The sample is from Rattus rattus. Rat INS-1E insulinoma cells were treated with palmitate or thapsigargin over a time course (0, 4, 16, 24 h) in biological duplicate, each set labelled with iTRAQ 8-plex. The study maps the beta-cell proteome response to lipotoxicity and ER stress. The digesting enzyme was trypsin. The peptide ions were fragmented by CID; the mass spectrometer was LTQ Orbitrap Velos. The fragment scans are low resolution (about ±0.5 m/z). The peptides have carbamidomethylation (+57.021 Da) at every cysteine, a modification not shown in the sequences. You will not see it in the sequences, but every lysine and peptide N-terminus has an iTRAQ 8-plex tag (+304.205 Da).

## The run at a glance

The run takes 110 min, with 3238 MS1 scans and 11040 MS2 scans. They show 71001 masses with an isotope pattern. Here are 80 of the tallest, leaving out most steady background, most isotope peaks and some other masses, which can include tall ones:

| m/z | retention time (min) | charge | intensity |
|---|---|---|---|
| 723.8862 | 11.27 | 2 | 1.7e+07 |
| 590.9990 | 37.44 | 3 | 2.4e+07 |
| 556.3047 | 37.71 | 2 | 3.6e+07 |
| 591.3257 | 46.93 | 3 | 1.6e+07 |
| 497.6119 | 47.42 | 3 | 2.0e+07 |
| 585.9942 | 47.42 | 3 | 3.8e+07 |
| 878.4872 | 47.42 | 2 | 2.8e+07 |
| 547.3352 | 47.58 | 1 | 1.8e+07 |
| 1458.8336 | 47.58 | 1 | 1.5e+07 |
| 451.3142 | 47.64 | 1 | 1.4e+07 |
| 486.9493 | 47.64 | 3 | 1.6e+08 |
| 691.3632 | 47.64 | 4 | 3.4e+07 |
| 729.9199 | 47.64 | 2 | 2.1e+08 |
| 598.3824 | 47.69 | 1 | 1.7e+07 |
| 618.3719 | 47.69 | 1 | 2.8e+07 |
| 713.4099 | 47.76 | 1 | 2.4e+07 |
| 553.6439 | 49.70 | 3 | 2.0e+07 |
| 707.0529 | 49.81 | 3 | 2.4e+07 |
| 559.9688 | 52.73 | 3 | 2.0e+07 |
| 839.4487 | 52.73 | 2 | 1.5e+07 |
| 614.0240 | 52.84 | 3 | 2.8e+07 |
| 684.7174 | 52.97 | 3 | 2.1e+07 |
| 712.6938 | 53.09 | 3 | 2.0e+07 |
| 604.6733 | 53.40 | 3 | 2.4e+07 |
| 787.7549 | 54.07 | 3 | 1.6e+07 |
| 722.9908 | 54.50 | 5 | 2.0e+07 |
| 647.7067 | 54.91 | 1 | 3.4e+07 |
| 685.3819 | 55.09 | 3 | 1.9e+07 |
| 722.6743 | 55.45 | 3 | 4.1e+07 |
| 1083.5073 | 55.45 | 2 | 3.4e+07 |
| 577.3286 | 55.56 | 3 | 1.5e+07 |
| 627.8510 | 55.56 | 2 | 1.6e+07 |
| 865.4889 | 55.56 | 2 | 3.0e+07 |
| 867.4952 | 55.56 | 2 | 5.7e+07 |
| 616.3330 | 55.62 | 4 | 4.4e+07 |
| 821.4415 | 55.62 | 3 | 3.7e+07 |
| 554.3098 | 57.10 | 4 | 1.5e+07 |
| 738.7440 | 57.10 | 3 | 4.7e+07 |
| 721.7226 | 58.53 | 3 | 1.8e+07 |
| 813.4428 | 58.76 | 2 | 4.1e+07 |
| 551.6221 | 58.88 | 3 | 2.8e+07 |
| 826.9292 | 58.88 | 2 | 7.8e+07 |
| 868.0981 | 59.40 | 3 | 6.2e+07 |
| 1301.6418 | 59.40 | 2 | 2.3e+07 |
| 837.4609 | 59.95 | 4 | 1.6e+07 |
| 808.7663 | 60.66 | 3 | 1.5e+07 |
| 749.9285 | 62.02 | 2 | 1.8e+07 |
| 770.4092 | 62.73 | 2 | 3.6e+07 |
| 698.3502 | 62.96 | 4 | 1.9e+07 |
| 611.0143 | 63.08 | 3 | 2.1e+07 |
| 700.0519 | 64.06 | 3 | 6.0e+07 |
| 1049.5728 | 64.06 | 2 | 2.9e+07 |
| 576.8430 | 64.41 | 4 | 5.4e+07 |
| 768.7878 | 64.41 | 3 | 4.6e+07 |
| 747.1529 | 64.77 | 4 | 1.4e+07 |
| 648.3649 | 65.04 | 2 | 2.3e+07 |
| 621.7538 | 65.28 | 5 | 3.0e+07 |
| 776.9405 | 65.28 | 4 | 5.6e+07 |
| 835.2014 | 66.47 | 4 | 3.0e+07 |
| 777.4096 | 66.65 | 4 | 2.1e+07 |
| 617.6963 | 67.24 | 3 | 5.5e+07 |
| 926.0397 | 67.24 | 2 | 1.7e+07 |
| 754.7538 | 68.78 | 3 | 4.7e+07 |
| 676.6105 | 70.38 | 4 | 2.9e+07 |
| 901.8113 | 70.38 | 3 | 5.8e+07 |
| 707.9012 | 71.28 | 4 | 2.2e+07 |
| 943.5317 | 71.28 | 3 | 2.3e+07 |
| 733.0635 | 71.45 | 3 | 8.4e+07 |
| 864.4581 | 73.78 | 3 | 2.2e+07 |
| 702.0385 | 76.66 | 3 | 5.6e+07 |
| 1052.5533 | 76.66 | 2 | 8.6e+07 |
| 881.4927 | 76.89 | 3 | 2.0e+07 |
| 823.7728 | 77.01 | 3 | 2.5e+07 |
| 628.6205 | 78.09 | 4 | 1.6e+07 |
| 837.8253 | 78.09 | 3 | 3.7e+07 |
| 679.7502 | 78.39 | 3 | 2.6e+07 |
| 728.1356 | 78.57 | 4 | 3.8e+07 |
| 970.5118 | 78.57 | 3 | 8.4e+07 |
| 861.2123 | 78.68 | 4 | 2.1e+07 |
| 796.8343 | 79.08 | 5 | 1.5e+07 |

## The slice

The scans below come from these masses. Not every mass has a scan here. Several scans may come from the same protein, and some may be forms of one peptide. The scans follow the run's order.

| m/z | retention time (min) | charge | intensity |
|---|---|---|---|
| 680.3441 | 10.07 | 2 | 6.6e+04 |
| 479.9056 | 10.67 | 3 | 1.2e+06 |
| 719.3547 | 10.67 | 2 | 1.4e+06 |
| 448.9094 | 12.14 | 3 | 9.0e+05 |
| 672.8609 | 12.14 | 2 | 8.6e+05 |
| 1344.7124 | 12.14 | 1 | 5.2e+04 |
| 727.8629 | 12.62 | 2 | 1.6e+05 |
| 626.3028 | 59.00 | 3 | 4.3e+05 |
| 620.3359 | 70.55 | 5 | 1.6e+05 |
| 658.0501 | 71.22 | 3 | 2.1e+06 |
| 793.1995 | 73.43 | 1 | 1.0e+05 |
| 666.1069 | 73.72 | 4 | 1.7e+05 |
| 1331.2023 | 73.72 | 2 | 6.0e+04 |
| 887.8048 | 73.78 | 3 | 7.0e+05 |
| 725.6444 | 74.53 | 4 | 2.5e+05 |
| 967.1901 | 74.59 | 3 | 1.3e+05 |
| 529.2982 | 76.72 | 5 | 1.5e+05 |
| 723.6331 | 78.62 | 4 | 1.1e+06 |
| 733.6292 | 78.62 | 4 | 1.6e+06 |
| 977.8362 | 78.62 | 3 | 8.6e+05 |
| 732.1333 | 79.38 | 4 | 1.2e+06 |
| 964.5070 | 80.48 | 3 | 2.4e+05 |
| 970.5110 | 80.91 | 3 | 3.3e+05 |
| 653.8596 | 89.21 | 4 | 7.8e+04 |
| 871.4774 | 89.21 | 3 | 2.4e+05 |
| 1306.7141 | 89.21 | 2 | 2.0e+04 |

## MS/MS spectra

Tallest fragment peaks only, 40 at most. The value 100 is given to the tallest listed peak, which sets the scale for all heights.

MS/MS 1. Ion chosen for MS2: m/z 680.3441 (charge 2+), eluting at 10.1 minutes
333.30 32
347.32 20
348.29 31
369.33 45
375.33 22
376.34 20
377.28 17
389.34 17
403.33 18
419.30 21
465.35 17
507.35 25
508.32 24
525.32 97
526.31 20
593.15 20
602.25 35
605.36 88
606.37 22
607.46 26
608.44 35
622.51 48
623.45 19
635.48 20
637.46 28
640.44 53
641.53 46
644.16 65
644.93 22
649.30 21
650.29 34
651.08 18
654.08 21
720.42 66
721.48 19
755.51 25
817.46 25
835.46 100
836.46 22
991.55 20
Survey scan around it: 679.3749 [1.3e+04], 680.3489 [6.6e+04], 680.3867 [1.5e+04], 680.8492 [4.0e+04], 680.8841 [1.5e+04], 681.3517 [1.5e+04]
Candidate peptides:
- NADDDRPPR	90%
From: Eukaryotic translation initiation factor 3 subunit A (Eif3a, Q1JU68, Rattus norvegicus)
Fragment annotation:
y3	369.33
b1	419.30
y4-H2O	507.35
y4	525.32
y4 M+1	526.31
b3	605.36
b3 M+1	606.37
y5	640.44
b4	720.42
b4 M+1	721.48
y6	755.51
b5-H2O	817.46
b5	835.46
b5 M+1	836.46
b6	991.55

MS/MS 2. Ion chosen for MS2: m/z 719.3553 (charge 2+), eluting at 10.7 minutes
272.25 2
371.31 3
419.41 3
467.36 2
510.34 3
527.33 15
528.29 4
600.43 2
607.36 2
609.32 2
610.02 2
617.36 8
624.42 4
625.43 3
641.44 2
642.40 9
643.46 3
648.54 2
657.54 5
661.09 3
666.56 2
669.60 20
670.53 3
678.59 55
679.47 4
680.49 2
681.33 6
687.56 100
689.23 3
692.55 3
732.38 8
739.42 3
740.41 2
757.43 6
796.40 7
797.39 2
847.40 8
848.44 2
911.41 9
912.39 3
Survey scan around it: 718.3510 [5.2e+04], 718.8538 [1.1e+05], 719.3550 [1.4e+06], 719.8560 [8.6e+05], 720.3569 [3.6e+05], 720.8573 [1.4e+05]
Candidate peptides:
- NM[Oxidation]DDDRVPR	99%
From: Eukaryotic translation initiation factor 3 subunit A (Eif3a, Q1JU68, Rattus norvegicus)
Fragment annotation:
y2	272.25
y3	371.31
b1	419.41
y4	527.33
y4 M+1	528.29
y5-H2O	624.42
y5	642.40
y5 M+1	643.46
b3	681.33
y6-H2O	739.42
y6	757.43
b4	796.40
b4 M+1	797.39
b5	911.41
b5 M+1	912.39

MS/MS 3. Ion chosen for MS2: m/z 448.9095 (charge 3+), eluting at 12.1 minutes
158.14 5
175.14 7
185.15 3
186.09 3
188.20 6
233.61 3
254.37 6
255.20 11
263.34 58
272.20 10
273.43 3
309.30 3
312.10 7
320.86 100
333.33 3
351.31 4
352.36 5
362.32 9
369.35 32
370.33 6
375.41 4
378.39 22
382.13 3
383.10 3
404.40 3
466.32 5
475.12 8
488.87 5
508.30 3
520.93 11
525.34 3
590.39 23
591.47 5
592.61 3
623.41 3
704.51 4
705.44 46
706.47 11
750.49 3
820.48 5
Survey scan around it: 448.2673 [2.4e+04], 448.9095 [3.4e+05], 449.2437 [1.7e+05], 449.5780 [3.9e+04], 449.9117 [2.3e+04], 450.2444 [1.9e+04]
Candidate peptides:
- GLDDDRPPR	99%
From: Eukaryotic translation initiation factor 3 subunit A (Eif3a, Q1JU68, Rattus norvegicus)
Fragment annotation:
y1-NH3	158.14
y1	175.14
y3++	185.15
y2-NH3	255.20
y4++	263.34
y2	272.20
y5++	320.86
y3-H2O	351.31
b1	362.32
y3	369.35
y3 M+1	370.33
y6++	378.39
b6++	488.87
y4-NH3	508.30
y4	525.34
b3	590.39
b3 M+1	591.47
y5-NH3	623.41
b4	705.44
b4 M+1	706.47
b5	820.48

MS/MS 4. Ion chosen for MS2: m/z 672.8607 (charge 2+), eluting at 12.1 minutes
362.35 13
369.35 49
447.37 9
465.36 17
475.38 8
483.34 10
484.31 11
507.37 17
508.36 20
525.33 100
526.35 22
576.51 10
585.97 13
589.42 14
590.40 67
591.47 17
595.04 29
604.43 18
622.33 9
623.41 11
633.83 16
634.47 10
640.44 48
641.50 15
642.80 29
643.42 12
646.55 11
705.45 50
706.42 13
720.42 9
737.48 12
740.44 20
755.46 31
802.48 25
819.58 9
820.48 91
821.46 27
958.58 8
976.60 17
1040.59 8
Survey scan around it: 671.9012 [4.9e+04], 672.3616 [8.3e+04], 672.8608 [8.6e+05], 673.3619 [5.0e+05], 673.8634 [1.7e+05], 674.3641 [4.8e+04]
The same neutral mass as scan 3, at another charge and at about the same time. The peaks in common include that scan's b1, b3, b4, b5, y3 and y4.
Candidate peptides:
- GLDDDRPPR	99%
From: Eukaryotic translation initiation factor 3 subunit A (Eif3a, Q1JU68, Rattus norvegicus)
Fragment annotation:
b1	362.35
y3	369.35
a2	447.37
b2	475.38
y4-NH3	508.36
y4	525.33
y4 M+1	526.35
b3	590.40
b3 M+1	591.47
y5-NH3	623.41
y5	640.44
y5 M+1	641.50
b4	705.45
b4 M+1	706.42
y6-H2O	737.48
y6	755.46
b5-H2O	802.48
b5	820.48
b5 M+1	821.46
b6-H2O	958.58
b6	976.60

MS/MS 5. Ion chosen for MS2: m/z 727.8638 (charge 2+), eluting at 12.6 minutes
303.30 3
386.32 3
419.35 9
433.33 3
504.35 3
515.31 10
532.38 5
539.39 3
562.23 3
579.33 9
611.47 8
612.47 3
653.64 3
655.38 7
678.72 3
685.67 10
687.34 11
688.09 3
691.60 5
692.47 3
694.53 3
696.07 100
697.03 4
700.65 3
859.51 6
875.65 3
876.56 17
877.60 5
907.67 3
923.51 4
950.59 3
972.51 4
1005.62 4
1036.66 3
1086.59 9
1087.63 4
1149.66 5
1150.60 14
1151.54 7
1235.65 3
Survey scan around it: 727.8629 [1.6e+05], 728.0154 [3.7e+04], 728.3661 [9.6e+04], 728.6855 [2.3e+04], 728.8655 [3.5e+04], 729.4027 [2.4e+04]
Candidate peptides:
- NLTQDEM[Oxidation]QR	99%
From: Eukaryotic translation initiation factor 3 subunit A (Eif3a, Q1JU68, Rattus norvegicus)
Fragment annotation:
y2	303.30
b1	419.35
y3-NH3	433.33
a2	504.35
b2-NH3	515.31
b2	532.38
y4-NH3	562.23
y4	579.33
b5-NH3	859.51
b5	876.56
b5 M+1	877.60
y7	923.51
b6	1005.62
y8	1036.66

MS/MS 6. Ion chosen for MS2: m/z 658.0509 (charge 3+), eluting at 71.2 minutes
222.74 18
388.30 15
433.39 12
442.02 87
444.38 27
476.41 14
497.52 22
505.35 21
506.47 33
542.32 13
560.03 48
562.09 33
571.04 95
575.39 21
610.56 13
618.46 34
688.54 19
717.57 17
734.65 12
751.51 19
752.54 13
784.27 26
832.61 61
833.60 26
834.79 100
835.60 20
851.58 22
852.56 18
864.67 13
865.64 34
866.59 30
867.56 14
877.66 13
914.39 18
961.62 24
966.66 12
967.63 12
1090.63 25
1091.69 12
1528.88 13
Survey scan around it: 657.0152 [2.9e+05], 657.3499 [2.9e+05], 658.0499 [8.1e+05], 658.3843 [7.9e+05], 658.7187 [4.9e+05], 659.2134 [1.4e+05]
Candidate peptides:
- TVLVDEEPLLDRLR	99%
From: Diacylglycerol kinase theta (Dgkq, D3ZEY4, Rattus norvegicus)
Fragment annotation:
y3++	222.74
y7++	442.02
y3	444.38
y8-H2O++	497.52
b2	505.35
y8++	506.47
y4-NH3	542.32
y9-H2O++	562.09
y9++	571.04
b3	618.46
b4	717.57
y12++	734.65
y13++	784.27
b5	832.61
b5 M+1	833.60
b6	961.62
b7	1090.63
b7 M+1	1091.69
b11	1528.88

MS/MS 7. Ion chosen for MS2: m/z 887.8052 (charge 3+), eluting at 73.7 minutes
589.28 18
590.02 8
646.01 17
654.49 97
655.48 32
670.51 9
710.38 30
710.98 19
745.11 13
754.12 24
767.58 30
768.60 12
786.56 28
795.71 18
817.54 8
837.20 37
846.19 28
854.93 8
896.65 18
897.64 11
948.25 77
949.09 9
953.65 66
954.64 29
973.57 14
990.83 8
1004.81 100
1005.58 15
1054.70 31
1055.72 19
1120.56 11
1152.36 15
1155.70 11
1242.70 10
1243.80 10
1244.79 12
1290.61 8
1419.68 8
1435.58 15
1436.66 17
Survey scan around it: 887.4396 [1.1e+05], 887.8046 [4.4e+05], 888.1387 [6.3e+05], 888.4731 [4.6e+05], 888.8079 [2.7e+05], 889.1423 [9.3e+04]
Candidate peptides:
- SHELSDFGLESTTGEIPVVAIR	99%
From: Protein disulfide-isomerase A3 (Pdia3, P11598, Rattus norvegicus)
Fragment annotation:
b8++	589.28
b9++	646.01
y6	654.49
y6 M+1	655.48
b10++	710.38
b11-H2O++	745.11
b11++	754.12
y7	767.58
y7 M+1	768.60
b13-H2O++	846.19
b13++	854.93
y8	896.65
y8 M+1	897.64
b15++	948.25
y9	953.65
y9 M+1	954.64
b6	973.57
b16++	1004.81
y10	1054.70
y10 M+1	1055.72
b7	1120.56
b19++	1152.36
y11	1155.70
y12	1242.70
b9	1290.61
b10	1419.68

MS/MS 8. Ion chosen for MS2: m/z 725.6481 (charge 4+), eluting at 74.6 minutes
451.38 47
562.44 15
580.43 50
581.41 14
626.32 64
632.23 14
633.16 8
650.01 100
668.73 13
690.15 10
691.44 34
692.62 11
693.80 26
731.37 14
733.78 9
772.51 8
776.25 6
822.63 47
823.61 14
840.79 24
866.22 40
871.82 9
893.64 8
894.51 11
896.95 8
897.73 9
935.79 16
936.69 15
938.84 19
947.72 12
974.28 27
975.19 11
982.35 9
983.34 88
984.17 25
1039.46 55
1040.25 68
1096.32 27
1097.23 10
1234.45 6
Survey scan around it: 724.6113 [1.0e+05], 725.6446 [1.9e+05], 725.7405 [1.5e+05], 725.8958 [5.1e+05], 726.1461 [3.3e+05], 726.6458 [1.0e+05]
Candidate peptides:
- QREEFQQQATELTAIIEEK	99%
From: Golgin subfamily A member 1 (Golga1, A6JEW1, Rattus norvegicus)
Fragment annotation:
y1	451.38
y2	580.43
y2 M+1	581.41
b7++	626.32
b8++	690.15
b10++	776.25
y4	822.63
y4 M+1	823.61
b11++	840.79
b12++	896.95
y5	935.79
b13-H2O++	938.84
b13++	947.72
b14-H2O++	974.28
b14++	983.34
b15++	1039.46
b16++	1096.32
y18++	1234.45

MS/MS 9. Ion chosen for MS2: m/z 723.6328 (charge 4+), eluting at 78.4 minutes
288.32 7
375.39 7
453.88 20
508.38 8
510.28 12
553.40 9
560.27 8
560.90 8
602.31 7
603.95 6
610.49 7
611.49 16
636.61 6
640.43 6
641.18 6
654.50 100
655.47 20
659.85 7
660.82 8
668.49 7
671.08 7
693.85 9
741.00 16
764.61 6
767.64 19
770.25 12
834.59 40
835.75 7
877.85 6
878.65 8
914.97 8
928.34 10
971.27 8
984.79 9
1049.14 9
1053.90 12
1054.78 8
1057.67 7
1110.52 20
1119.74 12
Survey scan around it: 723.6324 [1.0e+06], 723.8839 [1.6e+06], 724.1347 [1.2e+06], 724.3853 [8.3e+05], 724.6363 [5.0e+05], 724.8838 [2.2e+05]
Candidate peptides:
- TFSHELSDFGLESTT[Dehydrated]GEIPVVAIR	30%
- TFSHELSDFGLEST[Dehydrated]TGEIPVVAIR	25%
- TFSHELSDFGLESTTGE[Dehydrated]IPVVAIR	25%
From: Protein disulfide-isomerase A3 (Pdia3, P11598, Rattus norvegicus)
Fragment annotation (top candidate):
y2	288.32
b5++	453.88
b6++	510.28
b2	553.40
y12-H2O++	603.95
b8++	611.49
y6-H2O	636.61
b3	640.43
y6	654.50
y6 M+1	655.47
y13-H2O++	668.49
y7	767.64
b11++	770.25
b12++	834.59
b13++	877.85
b14++ or y18-H2O++	928.34
y19-H2O++	984.79
y20-H2O++	1049.14
b18-H2O++	1110.52
b18++ or y11-H2O	1119.74

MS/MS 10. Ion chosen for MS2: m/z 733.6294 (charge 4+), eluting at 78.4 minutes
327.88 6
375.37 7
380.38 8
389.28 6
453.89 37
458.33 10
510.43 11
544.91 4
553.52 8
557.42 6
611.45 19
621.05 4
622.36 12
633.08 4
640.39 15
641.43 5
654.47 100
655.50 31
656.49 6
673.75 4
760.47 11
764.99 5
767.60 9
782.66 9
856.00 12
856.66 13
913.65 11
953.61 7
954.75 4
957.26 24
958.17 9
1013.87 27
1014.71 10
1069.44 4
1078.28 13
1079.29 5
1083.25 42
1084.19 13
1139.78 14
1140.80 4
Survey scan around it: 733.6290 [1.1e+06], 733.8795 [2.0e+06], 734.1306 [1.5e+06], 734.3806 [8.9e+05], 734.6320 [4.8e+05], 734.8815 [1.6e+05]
Compared with scan 7, the neutral mass is about 270.09 Da heavier. Recurring here: scan 7's y6, y7 and y9. Shifted by that mass, divided by the ion's charge: that scan's b15++ to 1083.25 (b17++ here), b16++ to 1139.78 (b18++ here).
Candidate peptides:
- TFSHELSDFGLESTTGEIPVVAIR with a sodium ion in place of a proton (+21.982 Da); the site is not settled	90%
From: Protein disulfide-isomerase A3 (Pdia3, P11598, Rattus norvegicus)
Fragment annotation:
y6++	327.88
b4++	389.28
b5++	453.89
y4	458.33
b6++	510.43
y5	557.42
b8++	611.45
b3-H2O or y12++	622.36
b3	640.39
b3 M+1	641.43
y6	654.47
y6 M+1	655.50
y21+++	764.99
y7	767.60
y15++	782.66
y16++	856.00
y17++	913.65
y9	953.61
y9 M+1	954.75
y18++	957.26
y19++	1013.87
y20++	1078.28
b17++	1083.25
b18++	1139.78

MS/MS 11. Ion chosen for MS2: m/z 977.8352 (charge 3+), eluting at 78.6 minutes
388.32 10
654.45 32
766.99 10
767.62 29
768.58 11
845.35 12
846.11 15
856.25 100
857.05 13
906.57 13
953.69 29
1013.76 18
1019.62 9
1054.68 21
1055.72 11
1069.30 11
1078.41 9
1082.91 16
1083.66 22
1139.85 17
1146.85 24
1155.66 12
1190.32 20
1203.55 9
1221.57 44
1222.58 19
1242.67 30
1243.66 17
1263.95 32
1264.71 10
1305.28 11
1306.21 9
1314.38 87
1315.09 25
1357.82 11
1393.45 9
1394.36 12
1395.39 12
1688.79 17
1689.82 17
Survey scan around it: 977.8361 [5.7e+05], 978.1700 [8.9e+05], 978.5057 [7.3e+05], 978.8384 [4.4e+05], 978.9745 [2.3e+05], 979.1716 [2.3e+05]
Candidate peptides: no confident match

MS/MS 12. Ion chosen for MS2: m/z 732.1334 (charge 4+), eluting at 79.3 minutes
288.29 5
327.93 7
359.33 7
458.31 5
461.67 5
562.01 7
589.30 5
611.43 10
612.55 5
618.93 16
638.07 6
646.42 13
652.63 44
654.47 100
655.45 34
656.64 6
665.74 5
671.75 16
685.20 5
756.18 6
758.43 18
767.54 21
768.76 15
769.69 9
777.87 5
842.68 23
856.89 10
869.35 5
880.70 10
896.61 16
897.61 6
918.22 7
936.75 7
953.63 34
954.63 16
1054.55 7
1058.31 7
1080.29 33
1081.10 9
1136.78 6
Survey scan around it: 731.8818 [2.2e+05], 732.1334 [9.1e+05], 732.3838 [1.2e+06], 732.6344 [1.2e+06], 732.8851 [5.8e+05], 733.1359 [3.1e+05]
Against scan 10, this peptide measures about 5.98 Da lighter. Recurring here: scan 10's y4, y6, y6++, y7 and y9. Moved by the same mass, divided by the ion's charge: that scan's b17++ to 1080.29, b18++ to 1136.78.
Candidate peptides:
- TFSH[Oxidation]ELSDFGLESTTGEIPVVAIR	65%
From: Protein disulfide-isomerase A3 (Pdia3, P11598, Rattus norvegicus), if the peptide is right
Fragment annotation:
y2	288.29
y6++	327.93
y3	359.33
y4	458.31
b7++	562.01
y6	654.47
y6 M+1	655.45
y7	767.54
b11++	777.87
b12++	842.68
y8	896.61
y8 M+1	897.61
y9	953.63
y9 M+1	954.63
y10	1054.55
b17++	1080.29
b18++	1136.78

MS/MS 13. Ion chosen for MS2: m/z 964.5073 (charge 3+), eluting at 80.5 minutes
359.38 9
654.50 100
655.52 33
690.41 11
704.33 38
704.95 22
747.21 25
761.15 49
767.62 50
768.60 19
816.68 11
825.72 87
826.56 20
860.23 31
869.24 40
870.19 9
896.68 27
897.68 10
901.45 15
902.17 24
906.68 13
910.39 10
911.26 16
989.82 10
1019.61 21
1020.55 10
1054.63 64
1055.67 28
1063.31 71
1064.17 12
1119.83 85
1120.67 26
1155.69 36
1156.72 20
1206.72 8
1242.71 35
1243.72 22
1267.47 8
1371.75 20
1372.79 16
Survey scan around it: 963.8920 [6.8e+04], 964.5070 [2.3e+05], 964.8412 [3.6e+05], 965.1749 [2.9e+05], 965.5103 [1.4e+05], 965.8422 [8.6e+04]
Candidate peptides:
- TFSHELSD[Dehydrated]FGLESTTGEIPVVAIR	45%
- TFSHELS[Dehydrated]DFGLESTTGEIPVVAIR	30%
From: Protein disulfide-isomerase A3 (Pdia3, P11598, Rattus norvegicus), if the peptide is right
Fragment annotation (top candidate):
y3	359.38
y6	654.50
y6 M+1	655.52
b10++	704.33
b11++	761.15
y7	767.62
y7 M+1	768.60
b12-H2O++	816.68
b12++	825.72
b13-H2O++	860.23
b13++	869.24
y8	896.68
y8 M+1	897.68
b14-H2O++	910.39
b6	1019.61
b6 M+1	1020.55
y10	1054.63
y10 M+1	1055.67
b17++	1063.31
b18++	1119.83
y11	1155.69
y11 M+1	1156.72
y12	1242.71
b21++	1267.47
y13	1371.75
y13 M+1	1372.79

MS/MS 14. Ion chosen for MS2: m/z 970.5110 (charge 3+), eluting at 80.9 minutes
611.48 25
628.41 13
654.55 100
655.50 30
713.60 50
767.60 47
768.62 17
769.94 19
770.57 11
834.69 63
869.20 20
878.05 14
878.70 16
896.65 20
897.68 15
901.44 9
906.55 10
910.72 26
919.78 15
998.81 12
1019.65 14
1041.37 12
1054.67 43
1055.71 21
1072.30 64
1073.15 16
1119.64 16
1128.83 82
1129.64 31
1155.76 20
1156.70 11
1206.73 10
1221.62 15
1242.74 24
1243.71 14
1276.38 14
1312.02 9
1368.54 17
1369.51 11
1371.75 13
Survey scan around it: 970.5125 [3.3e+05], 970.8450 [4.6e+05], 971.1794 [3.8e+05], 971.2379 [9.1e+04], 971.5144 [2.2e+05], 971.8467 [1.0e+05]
Against scan 10, this peptide measures about 21.98 Da lighter. Recurring here: scan 10's b8++, y6 and y7. Moved by the same mass, divided by the ion's charge: that scan's b17++ to 1072.30, b18++ to 1128.83.
Candidate peptides:
- TFSHELSDFGLESTTGEIPVVAIR	99%
From: Protein disulfide-isomerase A3 (Pdia3, P11598, Rattus norvegicus)
Fragment annotation:
b8++	611.48
y6	654.55
y6 M+1	655.50
b10++	713.60
y7	767.60
y7 M+1	768.62
b11++	769.94
b12++	834.69
b13-H2O++	869.20
b13++	878.05
y8	896.65
y8 M+1	897.68
b5	906.55
b6	1019.65
y10	1054.67
y10 M+1	1055.71
b17++	1072.30
b18-H2O++	1119.64
b18++	1128.83
y11	1155.76
y11 M+1	1156.70
b8	1221.62
y12	1242.74
y12 M+1	1243.71
b21++	1276.38
b22++	1312.02
b23++	1368.54
y13	1371.75

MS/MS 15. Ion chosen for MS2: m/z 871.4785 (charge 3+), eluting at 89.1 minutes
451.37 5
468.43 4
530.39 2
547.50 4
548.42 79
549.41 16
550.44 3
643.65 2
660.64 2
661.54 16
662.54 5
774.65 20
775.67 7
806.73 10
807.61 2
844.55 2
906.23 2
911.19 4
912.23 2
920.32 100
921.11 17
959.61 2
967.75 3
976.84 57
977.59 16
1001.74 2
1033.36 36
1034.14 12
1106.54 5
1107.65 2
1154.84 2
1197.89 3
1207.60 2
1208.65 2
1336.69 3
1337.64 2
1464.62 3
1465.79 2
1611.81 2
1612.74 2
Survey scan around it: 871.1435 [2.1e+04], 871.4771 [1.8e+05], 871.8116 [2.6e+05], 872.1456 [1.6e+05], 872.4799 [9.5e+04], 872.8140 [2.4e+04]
Candidate peptides:
- YTFQDFTEQFQVLLPK	99%
From: Unconventional myosin-IXb (Myo9b, Q63358, Rattus norvegicus)
Fragment annotation:
y1	451.37
b1	468.43
y2-H2O	530.39
y2	548.42
y2 M+1	549.41
y3	661.54
y3 M+1	662.54
y4	774.65
y4 M+1	775.67
b10++	806.73
b4	844.55
b12-H2O++	911.19
b12++	920.32
b5	959.61
b13-H2O++	967.75
b13++	976.84
y6	1001.74
b14++	1033.36
b6	1106.54
b6 M+1	1107.65
b7	1207.60
b7 M+1	1208.65
b8	1336.69
b8 M+1	1337.64
b9	1464.62
b9 M+1	1465.79
b10	1611.81
b10 M+1	1612.74

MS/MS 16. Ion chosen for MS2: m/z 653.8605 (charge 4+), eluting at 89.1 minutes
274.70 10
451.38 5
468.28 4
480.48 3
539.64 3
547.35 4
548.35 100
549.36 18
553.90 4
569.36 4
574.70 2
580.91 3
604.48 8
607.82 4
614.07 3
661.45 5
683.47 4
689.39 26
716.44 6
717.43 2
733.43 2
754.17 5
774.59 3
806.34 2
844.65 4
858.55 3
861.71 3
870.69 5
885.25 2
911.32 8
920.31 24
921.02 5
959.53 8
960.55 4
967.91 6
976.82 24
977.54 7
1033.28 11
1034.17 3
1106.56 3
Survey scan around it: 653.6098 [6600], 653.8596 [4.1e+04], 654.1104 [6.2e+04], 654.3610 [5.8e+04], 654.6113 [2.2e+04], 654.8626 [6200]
Same neutral mass as scan 15, in a different charge state and at about the same time. The peaks in common include scan 15's b10++, b12++, b13++, b14++, y1, y2, y3 and y4.
Candidate peptides:
- YTFQDFTEQFQVLLPK	99%
From: Unconventional myosin-IXb (Myo9b, Q63358, Rattus norvegicus)
Fragment annotation:
y2++	274.70
y1	451.38
b1	468.28
y2	548.35
y2 M+1	549.36
b2	569.36
y3	661.45
b3	716.44
b3 M+1	717.43
y10++	754.17
y4	774.59
b10++	806.34
b11++	870.69
y12++	885.25
b12++	920.31
b5	959.53
b5 M+1	960.55
b13++	976.82
b14++	1033.28
b6	1106.56

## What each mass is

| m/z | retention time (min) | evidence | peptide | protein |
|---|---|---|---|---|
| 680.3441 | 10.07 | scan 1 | NADDDRPPR | Eif3a |
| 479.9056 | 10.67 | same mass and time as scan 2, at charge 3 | NM[Oxidation]DDDRVPR | Eif3a |
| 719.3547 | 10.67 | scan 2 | NM[Oxidation]DDDRVPR | Eif3a |
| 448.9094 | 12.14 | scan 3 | GLDDDRPPR | Eif3a |
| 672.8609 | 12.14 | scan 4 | GLDDDRPPR | Eif3a |
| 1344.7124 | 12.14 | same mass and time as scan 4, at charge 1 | GLDDDRPPR | Eif3a |
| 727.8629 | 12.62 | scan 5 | NLTQDEM[Oxidation]QR | Eif3a |
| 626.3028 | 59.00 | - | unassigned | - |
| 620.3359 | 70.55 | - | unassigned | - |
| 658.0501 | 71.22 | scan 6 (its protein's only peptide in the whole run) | TVLVDEEPLLDRLR | Dgkq (rests on one peptide) |
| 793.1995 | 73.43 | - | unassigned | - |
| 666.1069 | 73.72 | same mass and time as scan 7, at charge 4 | SHELSDFGLESTTGEIPVVAIR | Pdia3 |
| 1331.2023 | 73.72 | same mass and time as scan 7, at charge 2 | SHELSDFGLESTTGEIPVVAIR | Pdia3 |
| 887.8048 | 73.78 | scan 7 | SHELSDFGLESTTGEIPVVAIR | Pdia3 |
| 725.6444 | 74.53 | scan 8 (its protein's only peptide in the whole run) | QREEFQQQATELTAIIEEK | Golga1 (rests on one peptide) |
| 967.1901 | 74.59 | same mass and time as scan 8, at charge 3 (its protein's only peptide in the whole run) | QREEFQQQATELTAIIEEK | Golga1 (rests on one peptide) |
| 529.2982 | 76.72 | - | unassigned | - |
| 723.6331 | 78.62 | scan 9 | TFSHELSDFGLESTT[Dehydrated]GEIPVVAIR (site uncertain) | Pdia3 |
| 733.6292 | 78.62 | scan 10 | TFSHELSDFGLESTTGEIPVVAIR plus a sodium ion in place of a proton (+21.982 Da), site not determined | Pdia3 |
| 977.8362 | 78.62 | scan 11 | unassigned | - |
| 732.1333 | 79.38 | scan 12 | TFSH[Oxidation]ELSDFGLESTTGEIPVVAIR (uncertain) | Pdia3, if the peptide is right |
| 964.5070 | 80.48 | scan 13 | TFSHELSD[Dehydrated]FGLESTTGEIPVVAIR (only a guess) | Pdia3, if the peptide is right |
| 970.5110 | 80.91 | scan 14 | TFSHELSDFGLESTTGEIPVVAIR | Pdia3 |
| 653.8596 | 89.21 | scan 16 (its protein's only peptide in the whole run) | YTFQDFTEQFQVLLPK | Myo9b (rests on one peptide) |
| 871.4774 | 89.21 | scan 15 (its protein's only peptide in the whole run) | YTFQDFTEQFQVLLPK | Myo9b (rests on one peptide) |
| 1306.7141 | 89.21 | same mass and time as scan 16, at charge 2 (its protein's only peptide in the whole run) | YTFQDFTEQFQVLLPK | Myo9b (rests on one peptide) |

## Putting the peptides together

- Scans 1, 2, 3, 4 and 5: 4 peptides of Eukaryotic translation initiation factor 3 subunit A (Eif3a, Q1JU68, Rattus norvegicus). These scans cover residues 309-317, 991-999, 1021-1029 and 1122-1130 of its 1354 residues.
- Scans 7, 9, 10 and 14: 2 peptides of Protein disulfide-isomerase A3 (Pdia3, P11598, Rattus norvegicus). These scans cover residues 306-329 of its 505 residues. Scans 12 and 13 may belong here too.